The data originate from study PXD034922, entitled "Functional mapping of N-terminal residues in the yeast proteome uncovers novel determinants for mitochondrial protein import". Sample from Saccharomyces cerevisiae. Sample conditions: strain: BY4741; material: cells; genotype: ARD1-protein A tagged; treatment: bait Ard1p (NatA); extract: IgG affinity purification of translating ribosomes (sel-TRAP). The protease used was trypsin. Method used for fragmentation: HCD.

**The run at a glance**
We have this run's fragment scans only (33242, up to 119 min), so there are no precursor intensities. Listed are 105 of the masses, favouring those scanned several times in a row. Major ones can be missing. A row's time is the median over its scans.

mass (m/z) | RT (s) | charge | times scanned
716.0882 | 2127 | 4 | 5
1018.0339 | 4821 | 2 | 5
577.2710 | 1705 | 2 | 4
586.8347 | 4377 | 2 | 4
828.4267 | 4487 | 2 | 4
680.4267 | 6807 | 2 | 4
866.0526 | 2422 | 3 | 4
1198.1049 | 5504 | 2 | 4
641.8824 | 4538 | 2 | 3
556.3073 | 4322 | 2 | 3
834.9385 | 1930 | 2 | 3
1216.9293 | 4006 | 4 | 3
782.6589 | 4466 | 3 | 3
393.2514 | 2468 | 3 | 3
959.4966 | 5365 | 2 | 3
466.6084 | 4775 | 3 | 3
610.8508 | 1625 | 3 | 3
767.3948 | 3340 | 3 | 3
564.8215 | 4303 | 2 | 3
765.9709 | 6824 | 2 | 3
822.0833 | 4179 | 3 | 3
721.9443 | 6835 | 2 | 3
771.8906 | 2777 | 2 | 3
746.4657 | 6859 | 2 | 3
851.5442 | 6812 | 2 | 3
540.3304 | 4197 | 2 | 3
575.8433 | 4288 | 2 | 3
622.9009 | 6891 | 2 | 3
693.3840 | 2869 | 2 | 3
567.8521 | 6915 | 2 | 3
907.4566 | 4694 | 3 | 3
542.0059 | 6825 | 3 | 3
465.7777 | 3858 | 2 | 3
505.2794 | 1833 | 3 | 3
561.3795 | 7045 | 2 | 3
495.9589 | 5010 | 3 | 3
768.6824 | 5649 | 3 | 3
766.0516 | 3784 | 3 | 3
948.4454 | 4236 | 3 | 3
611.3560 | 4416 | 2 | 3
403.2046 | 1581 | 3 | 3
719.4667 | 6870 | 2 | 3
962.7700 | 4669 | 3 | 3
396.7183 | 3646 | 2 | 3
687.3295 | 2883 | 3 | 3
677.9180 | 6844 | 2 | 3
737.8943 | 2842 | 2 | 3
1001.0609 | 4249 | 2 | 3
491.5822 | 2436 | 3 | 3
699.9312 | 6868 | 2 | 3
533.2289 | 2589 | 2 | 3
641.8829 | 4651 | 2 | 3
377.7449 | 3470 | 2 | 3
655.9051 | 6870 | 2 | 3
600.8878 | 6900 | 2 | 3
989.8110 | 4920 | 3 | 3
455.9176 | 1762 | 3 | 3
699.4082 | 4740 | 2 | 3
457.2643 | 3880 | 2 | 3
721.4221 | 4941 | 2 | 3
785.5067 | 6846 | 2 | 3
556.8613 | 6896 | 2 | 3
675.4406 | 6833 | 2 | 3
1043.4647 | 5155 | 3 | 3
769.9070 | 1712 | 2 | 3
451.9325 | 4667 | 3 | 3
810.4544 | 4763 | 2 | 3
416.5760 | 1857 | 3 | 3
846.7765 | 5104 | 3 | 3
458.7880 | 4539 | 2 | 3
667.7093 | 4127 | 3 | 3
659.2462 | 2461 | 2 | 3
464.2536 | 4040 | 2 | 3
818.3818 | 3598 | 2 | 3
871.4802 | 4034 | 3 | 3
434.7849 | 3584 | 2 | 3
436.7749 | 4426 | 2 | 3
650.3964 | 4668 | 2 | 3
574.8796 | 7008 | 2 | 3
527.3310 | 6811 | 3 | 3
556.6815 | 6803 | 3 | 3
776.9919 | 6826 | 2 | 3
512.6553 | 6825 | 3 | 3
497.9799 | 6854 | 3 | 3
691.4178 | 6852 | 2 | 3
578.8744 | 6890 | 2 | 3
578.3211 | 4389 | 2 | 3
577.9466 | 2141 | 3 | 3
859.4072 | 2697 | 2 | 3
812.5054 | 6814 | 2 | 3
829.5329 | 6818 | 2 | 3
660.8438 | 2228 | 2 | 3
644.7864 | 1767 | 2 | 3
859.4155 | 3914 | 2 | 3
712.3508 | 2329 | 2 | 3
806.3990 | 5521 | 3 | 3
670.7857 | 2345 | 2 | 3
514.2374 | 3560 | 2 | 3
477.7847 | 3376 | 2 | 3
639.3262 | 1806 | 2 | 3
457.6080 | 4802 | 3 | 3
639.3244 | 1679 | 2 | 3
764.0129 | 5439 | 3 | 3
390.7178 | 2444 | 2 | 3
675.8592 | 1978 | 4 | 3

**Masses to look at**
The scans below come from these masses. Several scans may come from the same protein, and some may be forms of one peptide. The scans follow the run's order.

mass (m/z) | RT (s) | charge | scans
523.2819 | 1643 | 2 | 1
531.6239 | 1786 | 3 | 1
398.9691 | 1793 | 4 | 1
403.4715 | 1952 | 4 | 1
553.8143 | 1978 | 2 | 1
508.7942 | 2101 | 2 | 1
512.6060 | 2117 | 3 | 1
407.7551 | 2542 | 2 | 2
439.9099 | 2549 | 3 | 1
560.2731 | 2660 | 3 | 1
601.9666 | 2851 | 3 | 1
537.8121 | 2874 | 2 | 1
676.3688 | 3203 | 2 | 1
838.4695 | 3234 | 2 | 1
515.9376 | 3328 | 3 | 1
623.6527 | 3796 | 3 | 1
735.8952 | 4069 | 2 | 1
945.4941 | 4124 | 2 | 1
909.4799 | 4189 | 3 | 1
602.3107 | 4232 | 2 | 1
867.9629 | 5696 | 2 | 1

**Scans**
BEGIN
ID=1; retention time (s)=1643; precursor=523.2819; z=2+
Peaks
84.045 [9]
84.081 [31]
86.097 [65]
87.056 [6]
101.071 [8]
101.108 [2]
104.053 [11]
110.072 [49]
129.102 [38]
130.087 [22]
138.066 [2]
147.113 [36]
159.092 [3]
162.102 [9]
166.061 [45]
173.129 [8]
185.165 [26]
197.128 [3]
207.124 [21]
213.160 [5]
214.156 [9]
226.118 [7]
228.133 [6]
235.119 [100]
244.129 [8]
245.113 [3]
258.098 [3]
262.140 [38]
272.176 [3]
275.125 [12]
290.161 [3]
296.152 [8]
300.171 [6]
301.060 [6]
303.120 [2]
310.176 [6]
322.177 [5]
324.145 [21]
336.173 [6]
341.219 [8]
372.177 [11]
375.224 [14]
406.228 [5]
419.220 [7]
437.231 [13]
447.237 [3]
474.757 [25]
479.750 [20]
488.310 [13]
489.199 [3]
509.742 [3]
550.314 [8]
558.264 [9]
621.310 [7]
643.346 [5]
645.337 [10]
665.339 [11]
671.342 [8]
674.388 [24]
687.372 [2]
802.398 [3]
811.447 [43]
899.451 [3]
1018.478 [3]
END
Explained peaks: y1 +K 147.113, y2 +D 262.140, y3 +L 375.224, y4 +L 488.310, y5 +W 674.388, y6 +H 811.447, y6^2 406.228, y7^2 +H 474.757, b2 +PH 235.119, b3 +H 372.177, b5 +WL 671.342, b5^2 336.173, b7 +LD 899.451, y1-18 129.102, y1-17 130.087, y2-18 244.129, y2-17 245.113, a2 207.124, a5 643.346, int. WL-28 272.176, int. HH 275.125, int. HW-28 296.152, int. WL 300.171, int. HW 324.145, int. HWL 437.231, int. HWLL 550.314, imm(K-17) 84.081, imm(L/I) 86.097, imm(K) 101.108, imm(H) 110.072, imm(W) 159.092
ID: PHHWLLDK - 99%
Protein: Small ribosomal subunit protein eS4B (RPS4B, P0CX36)

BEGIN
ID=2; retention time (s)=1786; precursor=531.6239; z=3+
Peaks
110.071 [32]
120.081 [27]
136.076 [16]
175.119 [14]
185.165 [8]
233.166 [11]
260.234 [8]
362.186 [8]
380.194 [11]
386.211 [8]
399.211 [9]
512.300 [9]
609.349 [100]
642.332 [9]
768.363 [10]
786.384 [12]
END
Explained peaks: y1 +R 175.119, y3 +HS 399.211, y4 +L 512.300, y5 +P 609.349, b3 +ELH 380.194, b5 +VY 642.332, b7 +GS 786.384, b3-18 362.186, b7-18 768.363, imm(H) 110.071, imm(Y) 136.076
ID: ELHVYGSVVPLHSR - 99%
Protein: Elongator complex protein 3 (ELP3, Q02908)

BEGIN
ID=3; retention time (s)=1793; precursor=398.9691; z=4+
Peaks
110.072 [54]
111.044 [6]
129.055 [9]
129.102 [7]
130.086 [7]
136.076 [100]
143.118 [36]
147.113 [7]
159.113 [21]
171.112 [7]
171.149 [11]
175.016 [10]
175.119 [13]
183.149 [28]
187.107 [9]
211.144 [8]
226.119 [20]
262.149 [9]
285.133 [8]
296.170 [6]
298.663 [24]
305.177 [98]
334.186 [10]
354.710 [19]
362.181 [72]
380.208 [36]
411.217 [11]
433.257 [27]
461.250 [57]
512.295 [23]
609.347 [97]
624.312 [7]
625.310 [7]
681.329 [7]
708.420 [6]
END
The same neutral mass as scan 2, at another charge and at about the same time. The peaks in common include scan 2's y1, y4 and y5.
Explained peaks: y1 +R 175.119, y2 +S 262.149, y4 +LH 512.295, y5 +P 609.347, y5^2 305.177, y6 +V 708.420, y6^2 354.710, y5-18^2 296.170, b3-18 362.181, b4-18 461.250, b5-18 624.312, b6-18 681.329, int. SV-28 159.113, int. PL-28 183.149, int. SV 187.107, int. PL 211.144, imm(H) 110.072, imm(Y) 136.076
ID: ELHVYGSVVPLHSR - 90%
Protein: Elongator complex protein 3 (ELP3, Q02908)

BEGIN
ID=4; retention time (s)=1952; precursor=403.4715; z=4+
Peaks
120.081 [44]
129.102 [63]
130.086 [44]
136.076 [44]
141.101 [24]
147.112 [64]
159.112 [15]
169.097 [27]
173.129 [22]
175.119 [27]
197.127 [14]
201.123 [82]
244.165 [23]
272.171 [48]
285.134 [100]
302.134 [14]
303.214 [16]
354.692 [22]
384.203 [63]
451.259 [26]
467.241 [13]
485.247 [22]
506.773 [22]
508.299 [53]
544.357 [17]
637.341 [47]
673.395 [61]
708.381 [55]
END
Explained peaks: y1 +K 147.112, y2 +R 303.214, y4 +QL 544.357, y5 +E 673.395, y7^2 +DI 451.259, b2 +FH 285.134, b3 +V 384.203, b4 +T 485.247, y1-18 129.102, y1-17 130.086, y8-17^2 506.773, b4-18 467.241, int. VT-28 173.129, int. VT 201.123, imm(F) 120.081
ID: FHVTPQDIEQLRK - 99%
Protein: 5'-3' exoribonuclease 2 (RAT1, Q02792)

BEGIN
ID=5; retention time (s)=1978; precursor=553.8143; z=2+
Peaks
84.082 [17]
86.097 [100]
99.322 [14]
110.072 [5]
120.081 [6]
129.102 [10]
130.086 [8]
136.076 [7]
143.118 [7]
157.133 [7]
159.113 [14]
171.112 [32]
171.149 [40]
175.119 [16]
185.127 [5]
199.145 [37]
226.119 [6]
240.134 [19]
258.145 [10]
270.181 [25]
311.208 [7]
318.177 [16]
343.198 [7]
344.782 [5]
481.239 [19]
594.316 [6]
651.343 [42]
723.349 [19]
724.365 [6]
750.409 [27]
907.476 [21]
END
Explained peaks: y3 +NGK 318.177, y4 +Y 481.239, y5 +I 594.316, y6 +G 651.343, y7 +V 750.409, b2 +IG 171.112, b3 +S 258.145, y1-18 129.102, y1-17 130.086, b3-18 240.134, a2 143.118, int. VV-28 171.149, int. VV 199.145, int. VGI 270.181, int. GSVV 343.198, imm(K-17) 84.082, imm(L/I) 86.097, imm(Y) 136.076
ID: IGSVVGIYNGK - 99%
Protein: Small ribosomal subunit protein uS19 (RPS15, Q01855)

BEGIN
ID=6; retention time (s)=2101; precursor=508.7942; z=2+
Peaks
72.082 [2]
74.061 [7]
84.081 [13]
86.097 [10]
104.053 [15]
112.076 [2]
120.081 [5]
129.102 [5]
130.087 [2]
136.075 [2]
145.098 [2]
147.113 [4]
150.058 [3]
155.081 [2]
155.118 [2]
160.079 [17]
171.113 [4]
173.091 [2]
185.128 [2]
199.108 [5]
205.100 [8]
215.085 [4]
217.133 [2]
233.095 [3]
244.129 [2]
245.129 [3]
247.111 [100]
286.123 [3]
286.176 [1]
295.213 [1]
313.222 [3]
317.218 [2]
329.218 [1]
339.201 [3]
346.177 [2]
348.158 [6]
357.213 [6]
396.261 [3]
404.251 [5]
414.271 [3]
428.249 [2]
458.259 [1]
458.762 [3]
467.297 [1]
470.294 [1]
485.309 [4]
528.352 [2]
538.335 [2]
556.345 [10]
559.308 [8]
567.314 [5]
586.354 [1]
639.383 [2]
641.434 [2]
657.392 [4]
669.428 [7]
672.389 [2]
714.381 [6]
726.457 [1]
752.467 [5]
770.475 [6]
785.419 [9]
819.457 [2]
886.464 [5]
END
Explained peaks: y1 +M 150.058, y2 +P 247.111, y3 +T 348.158, b3 +KAL 313.222, b4 +T 414.271, b5 +A 485.309, b6 +A 556.345, b7 +I 669.428, b8 +T 770.475, b3-18 295.213, b4-18 396.261, b5-18 467.297, b6-18 538.335, b8-18 752.467, a6 528.352, a7 641.434, int. TA-28 145.098, int. TA-18 155.081, int. TP-28 171.113, int. TA 173.091, int. AL 185.128, int. TP 199.108, int. TAA 244.129, int. ALT 286.176, int. ALTA 357.213, imm(T) 74.061, imm(K-17) 84.081, imm(L/I) 86.097, imm(M) 104.053
ID: KALTAAITPM - 99%
Protein: Eukaryotic translation initiation factor 3 subunit J (HCR1, Q05775)

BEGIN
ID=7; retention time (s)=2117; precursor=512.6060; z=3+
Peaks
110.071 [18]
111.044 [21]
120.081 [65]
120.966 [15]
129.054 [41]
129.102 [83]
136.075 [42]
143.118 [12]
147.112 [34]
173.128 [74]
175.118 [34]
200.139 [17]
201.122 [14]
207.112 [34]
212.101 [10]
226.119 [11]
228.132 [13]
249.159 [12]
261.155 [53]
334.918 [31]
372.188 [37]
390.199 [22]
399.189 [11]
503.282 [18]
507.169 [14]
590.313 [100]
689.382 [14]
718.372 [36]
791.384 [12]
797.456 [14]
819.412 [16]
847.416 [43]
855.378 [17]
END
Explained peaks: y1 +K 147.112, y2 +N 261.155, y3 +E 390.199, y4 +I 503.282, y5 +S 590.313, y6 +V 689.382, y10^3 399.189, b6 718.372, b7 +E 847.416, y1-18 129.102, y3-18 372.188, int. SI-28 173.128, int. SI 201.122, int. FDDE 507.169, imm(F) 120.081
ID: KIVFDDEVSIENK - 90%
Protein: DNA-directed RNA polymerase I subunit RPA43 (RPA43, P46669)

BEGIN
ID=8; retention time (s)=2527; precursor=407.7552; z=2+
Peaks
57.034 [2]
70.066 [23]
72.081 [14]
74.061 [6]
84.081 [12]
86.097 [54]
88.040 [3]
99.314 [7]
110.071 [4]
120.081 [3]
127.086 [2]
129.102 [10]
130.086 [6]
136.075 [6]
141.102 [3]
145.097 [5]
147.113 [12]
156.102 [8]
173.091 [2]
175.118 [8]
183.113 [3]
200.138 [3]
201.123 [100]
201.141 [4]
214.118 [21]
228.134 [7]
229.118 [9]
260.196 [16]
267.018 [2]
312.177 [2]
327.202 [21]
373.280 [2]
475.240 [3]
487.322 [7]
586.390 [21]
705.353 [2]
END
Explained peaks: y1 +K 147.113, y2 +I 260.196, y3 +I 373.280, y4 +N 487.322, y5 +V 586.390, b2 +DI 229.118, y1-18 129.102, y1-17 130.086, a1 88.040, a2 201.123, int. NI-28 200.138, int. VN 214.118, int. NI 228.134, int. IVN 327.202, imm(V) 72.081, imm(K-17) 84.081, imm(L/I) 86.097
ID: DIVNIIK - 85% / anything else - 15%
Protein: U3 small nucleolar RNA-associated protein 9 (UTP9, P38882)

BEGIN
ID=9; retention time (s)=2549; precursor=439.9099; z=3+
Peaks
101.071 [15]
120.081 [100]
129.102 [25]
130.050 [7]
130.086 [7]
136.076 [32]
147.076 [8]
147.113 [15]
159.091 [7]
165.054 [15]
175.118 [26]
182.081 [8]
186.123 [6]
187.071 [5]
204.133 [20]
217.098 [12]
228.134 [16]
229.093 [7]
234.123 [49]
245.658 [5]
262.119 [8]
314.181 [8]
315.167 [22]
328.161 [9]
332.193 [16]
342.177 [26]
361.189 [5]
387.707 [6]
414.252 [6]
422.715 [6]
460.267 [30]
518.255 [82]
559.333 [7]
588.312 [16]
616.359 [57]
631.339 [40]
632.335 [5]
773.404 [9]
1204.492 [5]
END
Explained peaks: y1 +K 147.113, y2 +G 204.133, y3 +Q 332.193, y5 +GE 518.255, y6 +I 631.339, b2 +LN 228.134, b3 +N 342.177, b5 +VF 588.312, y1-18 129.102, y1-17 130.086, y2-18 186.123, y3-17 315.167, a3 314.181, int. GE 187.071, int. NN 229.093, int. NNV 328.161, int. NVF 361.189, imm(Q) 101.071, imm(F) 120.081
ID: LNNVFVIGEQGK - 99%
Protein: Small ribosomal subunit protein eS4B (RPS4B, P0CX36)

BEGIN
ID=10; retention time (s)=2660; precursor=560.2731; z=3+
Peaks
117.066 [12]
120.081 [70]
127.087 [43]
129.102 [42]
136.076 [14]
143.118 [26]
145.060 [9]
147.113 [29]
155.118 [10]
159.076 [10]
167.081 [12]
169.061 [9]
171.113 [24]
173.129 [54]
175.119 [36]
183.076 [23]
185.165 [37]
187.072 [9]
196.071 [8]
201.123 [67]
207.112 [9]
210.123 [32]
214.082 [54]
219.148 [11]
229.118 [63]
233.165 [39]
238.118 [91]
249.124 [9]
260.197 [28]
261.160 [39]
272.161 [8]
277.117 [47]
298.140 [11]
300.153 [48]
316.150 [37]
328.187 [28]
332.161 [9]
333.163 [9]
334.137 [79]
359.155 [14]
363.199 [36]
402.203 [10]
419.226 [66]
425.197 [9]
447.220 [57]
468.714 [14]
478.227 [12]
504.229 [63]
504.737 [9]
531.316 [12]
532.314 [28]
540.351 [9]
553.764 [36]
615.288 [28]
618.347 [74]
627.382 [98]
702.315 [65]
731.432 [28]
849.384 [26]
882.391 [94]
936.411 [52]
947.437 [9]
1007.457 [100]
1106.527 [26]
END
Explained peaks: y1 +R 175.119, y3 +ST 363.199, y4 +D 478.227, y5 +H 615.288, y6 +S 702.315, y7 +F 849.384, y7^2 425.197, y8 +S 936.411, y8^2 468.714, y9 +A 1007.457, y9^2 504.229, y10 +V 1106.527, y10^2 553.764, b2 +GS 145.060, b3-18 214.082, a2 117.066, int. SLD-18 298.140, int. SLD 316.150, int. DLV 328.187, imm(F) 120.081
ID: GSSLDLVASFSHDSTR - 99%
Protein: U3 small nucleolar RNA-associated protein 9 (UTP9, P38882)

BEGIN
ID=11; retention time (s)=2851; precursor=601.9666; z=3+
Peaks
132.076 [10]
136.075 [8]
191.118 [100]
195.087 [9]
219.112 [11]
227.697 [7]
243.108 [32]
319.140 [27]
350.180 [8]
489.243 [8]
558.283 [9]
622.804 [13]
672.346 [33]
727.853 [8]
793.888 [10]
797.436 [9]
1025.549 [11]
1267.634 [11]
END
Explained peaks: y2 +HY 319.140, y4 +LG 489.243, y9^2 558.283, y10^2 +E 622.804, y11^2 +V 672.346, b2 +AF 219.112, y12-17^2 727.853, a2 191.118, int. GH 195.087, int. NQ 243.108, imm(Y) 136.075
ID: AFNQVEIRPEMLGHY - 90%
Protein: Small ribosomal subunit protein uS19 (RPS15, Q01855)

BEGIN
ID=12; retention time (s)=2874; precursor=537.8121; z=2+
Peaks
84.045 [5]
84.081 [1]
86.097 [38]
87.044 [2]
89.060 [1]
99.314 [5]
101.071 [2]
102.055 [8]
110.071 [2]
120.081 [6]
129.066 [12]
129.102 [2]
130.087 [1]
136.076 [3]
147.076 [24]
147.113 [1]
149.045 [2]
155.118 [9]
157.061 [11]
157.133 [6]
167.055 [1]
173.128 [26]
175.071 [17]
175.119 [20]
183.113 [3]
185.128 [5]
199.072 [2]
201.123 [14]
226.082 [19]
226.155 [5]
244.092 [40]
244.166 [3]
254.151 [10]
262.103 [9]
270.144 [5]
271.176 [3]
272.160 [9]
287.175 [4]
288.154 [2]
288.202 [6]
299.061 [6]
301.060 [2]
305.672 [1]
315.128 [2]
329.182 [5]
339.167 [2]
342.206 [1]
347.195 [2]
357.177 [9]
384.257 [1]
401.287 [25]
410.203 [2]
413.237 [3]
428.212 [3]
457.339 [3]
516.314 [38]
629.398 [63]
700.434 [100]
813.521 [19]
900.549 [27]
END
Explained peaks: y1 +R 175.119, y2 +I 288.202, y3 +L 401.287, y4 +D 516.314, y5 +I 629.398, y6 +A 700.434, y7 +L 813.521, y8 +S 900.549, b2 +SS 175.071, b3 +S 262.103, y2-17 271.176, y3-17 384.257, y6-17^2 342.206, b2-18 157.061, b3-18 244.092, b4-18 357.177, b5-18 428.212, a2 147.076, int. LA-28 157.133, int. SL-28 173.128, int. SL-18 183.113, int. LA 185.128, int. SL 201.123, int. SLA-18 254.151, int. SSL-18 270.144, int. SLA 272.160, int. SSL 288.154, int. LAID 413.237, imm(L/I) 86.097
ID: SSSLAIDLIR - 99%
Protein: Eukaryotic translation initiation factor 3 subunit J (HCR1, Q05775)

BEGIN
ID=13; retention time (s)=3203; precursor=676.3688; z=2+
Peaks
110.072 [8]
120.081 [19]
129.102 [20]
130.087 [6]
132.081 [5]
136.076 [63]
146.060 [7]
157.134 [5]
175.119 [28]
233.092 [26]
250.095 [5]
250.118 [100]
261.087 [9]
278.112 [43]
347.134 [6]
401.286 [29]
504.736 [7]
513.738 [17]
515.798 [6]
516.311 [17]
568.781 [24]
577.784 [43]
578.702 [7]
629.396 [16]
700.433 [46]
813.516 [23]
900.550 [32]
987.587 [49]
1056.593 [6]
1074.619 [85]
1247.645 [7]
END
Compared with scan 12, the neutral mass is about 277.11 Da heavier. The peaks in common include scan 12's y1, y3, y4, y5, y6, y7 and y8.
Explained peaks: y1 +R 175.119, y3 +LI 401.286, y4 +D 516.311, y5 +I 629.396, y6 +A 700.433, y7 +L 813.516, y8 +S 900.550, y9 +S 987.587, y10 +S 1074.619, b2 +NY 278.112, y10-18 1056.593, b2-17 261.087, b3-18 347.134, a2 250.118, imm(Y) 136.076
ID: NYSSSLAIDLIR - 90%
Protein: Eukaryotic translation initiation factor 3 subunit J (HCR1, Q05775)

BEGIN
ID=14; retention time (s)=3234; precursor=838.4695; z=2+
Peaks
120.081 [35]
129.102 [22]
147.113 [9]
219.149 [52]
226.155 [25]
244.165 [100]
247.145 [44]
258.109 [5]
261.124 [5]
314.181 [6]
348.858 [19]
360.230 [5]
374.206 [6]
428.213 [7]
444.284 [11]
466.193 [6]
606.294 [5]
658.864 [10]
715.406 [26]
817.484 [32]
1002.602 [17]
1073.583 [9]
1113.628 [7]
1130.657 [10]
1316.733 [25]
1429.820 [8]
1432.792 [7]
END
Explained peaks: y1 +K 147.113, y2 +P 244.165, y4 +SL 444.284, y7 +PYI 817.484, y9 +GK 1002.602, y10 +Q 1130.657, y12 +GE 1316.733, y12^2 658.864, y13 +I 1429.820, y13^2 715.406, b2 +FV 247.145, b3 +I 360.230, b13 1432.792, y1-18 129.102, y2-18 226.155, y10-17 1113.628, a2 219.149, int. EQ 258.109, int. PY 261.124, int. QGK 314.181, int. PYI 374.206, int. IGEQ 428.213, imm(F) 120.081
ID: FVIGEQGKPYISLPK - 90%
Protein: Small ribosomal subunit protein eS4B (RPS4B, P0CX36)

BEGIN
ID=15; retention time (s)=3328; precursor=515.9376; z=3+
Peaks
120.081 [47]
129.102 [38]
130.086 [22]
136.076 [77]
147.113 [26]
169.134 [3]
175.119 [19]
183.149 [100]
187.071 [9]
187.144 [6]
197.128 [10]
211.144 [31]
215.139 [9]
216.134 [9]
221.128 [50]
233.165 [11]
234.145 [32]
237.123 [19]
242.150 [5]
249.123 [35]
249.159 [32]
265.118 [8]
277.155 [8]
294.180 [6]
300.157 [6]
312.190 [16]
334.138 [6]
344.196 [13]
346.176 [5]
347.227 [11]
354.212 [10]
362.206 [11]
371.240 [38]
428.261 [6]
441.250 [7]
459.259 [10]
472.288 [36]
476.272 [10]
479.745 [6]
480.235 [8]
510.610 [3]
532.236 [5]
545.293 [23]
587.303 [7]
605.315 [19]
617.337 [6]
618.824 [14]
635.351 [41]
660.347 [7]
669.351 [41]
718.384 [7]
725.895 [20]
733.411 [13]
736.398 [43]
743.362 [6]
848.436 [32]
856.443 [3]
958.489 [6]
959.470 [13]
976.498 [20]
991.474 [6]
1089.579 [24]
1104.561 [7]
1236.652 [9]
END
Explained peaks: y1 +R 175.119, y3 +PV 371.240, y4 +T 472.288, y5 +Y 635.351, y6 +T 736.398, b2 +YL 277.155, y3-17 354.212, y5-18 617.337, y6-18 718.384, a2 249.159, int. LGE 300.157, int. GEF 334.138, imm(F) 120.081, imm(Y) 136.076
ID: YLGEFSITYTPVR - 99%
Protein: Small ribosomal subunit protein uS19 (RPS15, Q01855)

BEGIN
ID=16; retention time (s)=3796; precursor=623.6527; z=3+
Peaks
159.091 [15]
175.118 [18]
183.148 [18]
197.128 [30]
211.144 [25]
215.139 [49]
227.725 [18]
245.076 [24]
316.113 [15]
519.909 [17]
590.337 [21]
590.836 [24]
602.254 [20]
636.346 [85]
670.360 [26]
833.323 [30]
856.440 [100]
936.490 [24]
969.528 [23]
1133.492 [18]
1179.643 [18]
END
Explained peaks: y1 +R 175.118, y6 670.360, y7 +W 856.440, y8 +I 969.528, y10 +PL 1179.643, y10^2 590.337, a2 215.139, int. PL-28 183.148, int. PL 211.144, int. DE 245.076, int. DEA 316.113, imm(W) 159.091, y10^2+i 590.836
ID: EIDEAMPLIWSVATHR isolated at M+1 - 90%
Protein: Sister chromatid cohesion protein 2 (SCC2, Q04002)

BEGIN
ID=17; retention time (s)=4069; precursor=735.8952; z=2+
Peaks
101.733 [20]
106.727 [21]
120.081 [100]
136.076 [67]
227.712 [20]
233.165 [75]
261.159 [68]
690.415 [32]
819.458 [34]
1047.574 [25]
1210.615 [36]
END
Explained peaks: y6 690.415, y7 +E 819.458, y9 +DL 1047.574, y10 +Y 1210.615, b2 +FL 261.159, a2 233.165, imm(F) 120.081, imm(Y) 136.076
ID: FLYDLETTLLSR - 90%
Protein: Sister chromatid cohesion protein 2 (SCC2, Q04002)

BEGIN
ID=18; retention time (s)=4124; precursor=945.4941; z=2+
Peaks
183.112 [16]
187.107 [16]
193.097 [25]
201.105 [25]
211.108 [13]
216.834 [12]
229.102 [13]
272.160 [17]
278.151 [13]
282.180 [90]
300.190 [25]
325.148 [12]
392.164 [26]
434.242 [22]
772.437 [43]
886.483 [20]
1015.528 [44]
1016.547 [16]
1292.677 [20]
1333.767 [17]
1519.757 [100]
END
Explained peaks: y2 +MK 278.151, y4 +GV 434.242, y7 +PLQ 772.437, y8 +N 886.483, y9 +E 1015.528, y13 1519.757, b2 +VS 187.107, b3 +L 300.190, b3-18 282.180, int. PM-28 201.105, int. PM 229.102, int. SLA 272.160, int. PMY 392.164
ID: VSLAPMYLENPLQGVMK - 99%
Protein: DNA-directed RNA polymerase I subunit RPA43 (RPA43, P46669)

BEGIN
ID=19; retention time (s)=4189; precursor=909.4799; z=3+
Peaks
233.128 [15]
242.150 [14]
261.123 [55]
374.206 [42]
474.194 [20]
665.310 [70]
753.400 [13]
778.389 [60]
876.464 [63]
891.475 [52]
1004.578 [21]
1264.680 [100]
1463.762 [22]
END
Explained peaks: y7 665.310, y8 +L 778.389, y9 +L 891.475, y10 +L 1004.578, y12 +PY 1264.680, b2 +IQ 242.150, b8 876.464, int. PY-28 233.128, int. PY 261.123, int. LPY 374.206
ID: IQGVNHNLPDFNLPYLLLGSTESGK - 90%
Protein: Pre-rRNA-processing protein IPI3 (IPI3, P53877)

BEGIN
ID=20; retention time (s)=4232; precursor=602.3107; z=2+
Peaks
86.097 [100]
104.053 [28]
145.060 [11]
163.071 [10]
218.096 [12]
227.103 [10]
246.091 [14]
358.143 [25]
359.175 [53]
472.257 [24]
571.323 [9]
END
Explained peaks: y2 +GS 163.071, b2 +NM 246.091, b3 +I 359.175, b4 +I 472.257, b5 +V 571.323, y2-18 145.060, a2 218.096, int. PE 227.103, int. PEM 358.143, imm(L/I) 86.097, imm(M) 104.053
ID: NMIIVPEMIGS - 99%
Protein: Small ribosomal subunit protein uS19 (RPS15, Q01855)

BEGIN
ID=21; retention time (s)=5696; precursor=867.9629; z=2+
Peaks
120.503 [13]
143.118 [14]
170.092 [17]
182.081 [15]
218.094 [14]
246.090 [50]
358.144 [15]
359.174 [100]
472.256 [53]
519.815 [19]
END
Against scan 20, this peptide measures about 531.30 Da heavier. Recurring here: scan 20's b2, b3 and b4.
Explained peaks: y1 +Y 182.081, b2 +NM 246.090, b3 +I 359.174, b4 +I 472.256, a2 218.094, int. PEM 358.144
ID: NMIIVPEMIGSVVGIY - 80% / anything else - 20%
Protein: Small ribosomal subunit protein uS19 (RPS15, Q01855), if the peptide is right

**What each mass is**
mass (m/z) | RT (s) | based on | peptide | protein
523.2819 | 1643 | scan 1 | PHHWLLDK | RPS4B
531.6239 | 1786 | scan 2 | ELHVYGSVVPLHSR | ELP3
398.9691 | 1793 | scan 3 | ELHVYGSVVPLHSR | ELP3
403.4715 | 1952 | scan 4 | FHVTPQDIEQLRK | RAT1
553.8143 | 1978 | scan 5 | IGSVVGIYNGK | RPS15
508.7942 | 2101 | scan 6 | KALTAAITPM | HCR1
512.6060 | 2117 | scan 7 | KIVFDDEVSIENK | RPA43
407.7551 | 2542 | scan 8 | DIVNIIK | UTP9
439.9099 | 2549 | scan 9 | LNNVFVIGEQGK | RPS4B
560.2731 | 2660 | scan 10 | GSSLDLVASFSHDSTR | UTP9
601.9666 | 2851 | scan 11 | AFNQVEIRPEMLGHY | RPS15
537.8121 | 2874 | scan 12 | SSSLAIDLIR | HCR1
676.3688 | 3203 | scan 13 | NYSSSLAIDLIR | HCR1
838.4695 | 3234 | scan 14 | FVIGEQGKPYISLPK | RPS4B
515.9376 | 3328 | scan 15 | YLGEFSITYTPVR | RPS15
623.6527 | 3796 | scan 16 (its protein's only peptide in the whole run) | EIDEAMPLIWSVATHR isolated at M+1 | SCC2 (rests on one peptide)
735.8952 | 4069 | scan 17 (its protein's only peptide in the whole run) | FLYDLETTLLSR | SCC2 (rests on one peptide)
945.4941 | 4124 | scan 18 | VSLAPMYLENPLQGVMK | RPA43
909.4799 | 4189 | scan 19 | IQGVNHNLPDFNLPYLLLGSTESGK | IPI3
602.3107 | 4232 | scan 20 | NMIIVPEMIGS | RPS15
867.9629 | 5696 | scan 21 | NMIIVPEMIGSVVGIY (uncertain) | RPS15, if the peptide is right

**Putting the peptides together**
- Scans 1, 9 and 14: 3 peptides of Small ribosomal subunit protein eS4B (RPS4B, P0CX36). These scans cover residues 15-22 and 222-240 of its 261 residues.
- Scans 5, 11, 15 and 20: 4 peptides of Small ribosomal subunit protein uS19 (RPS15, Q01855). These scans cover residues 82-127 of its 142 residues. Scan 21 may belong here too.
- Scans 6, 12 and 13: 3 peptides of Eukaryotic translation initiation factor 3 subunit J (HCR1, Q05775). These scans cover residues 155-164 and 171-182 of its 265 residues.
- Scans 7 and 18: 2 peptides of DNA-directed RNA polymerase I subunit RPA43 (RPA43, P46669). These scans cover residues 47-63 and 277-289 of its 326 residues.
- Scans 8 and 10: 2 peptides of U3 small nucleolar RNA-associated protein 9 (UTP9, P38882). These scans cover residues 2-17 and 120-126 of its 575 residues.
- Scans 16 and 17: 2 peptides of Sister chromatid cohesion protein 2 (SCC2, Q04002). These scans cover residues 990-1001 and 1009-1024 of its 1493 residues.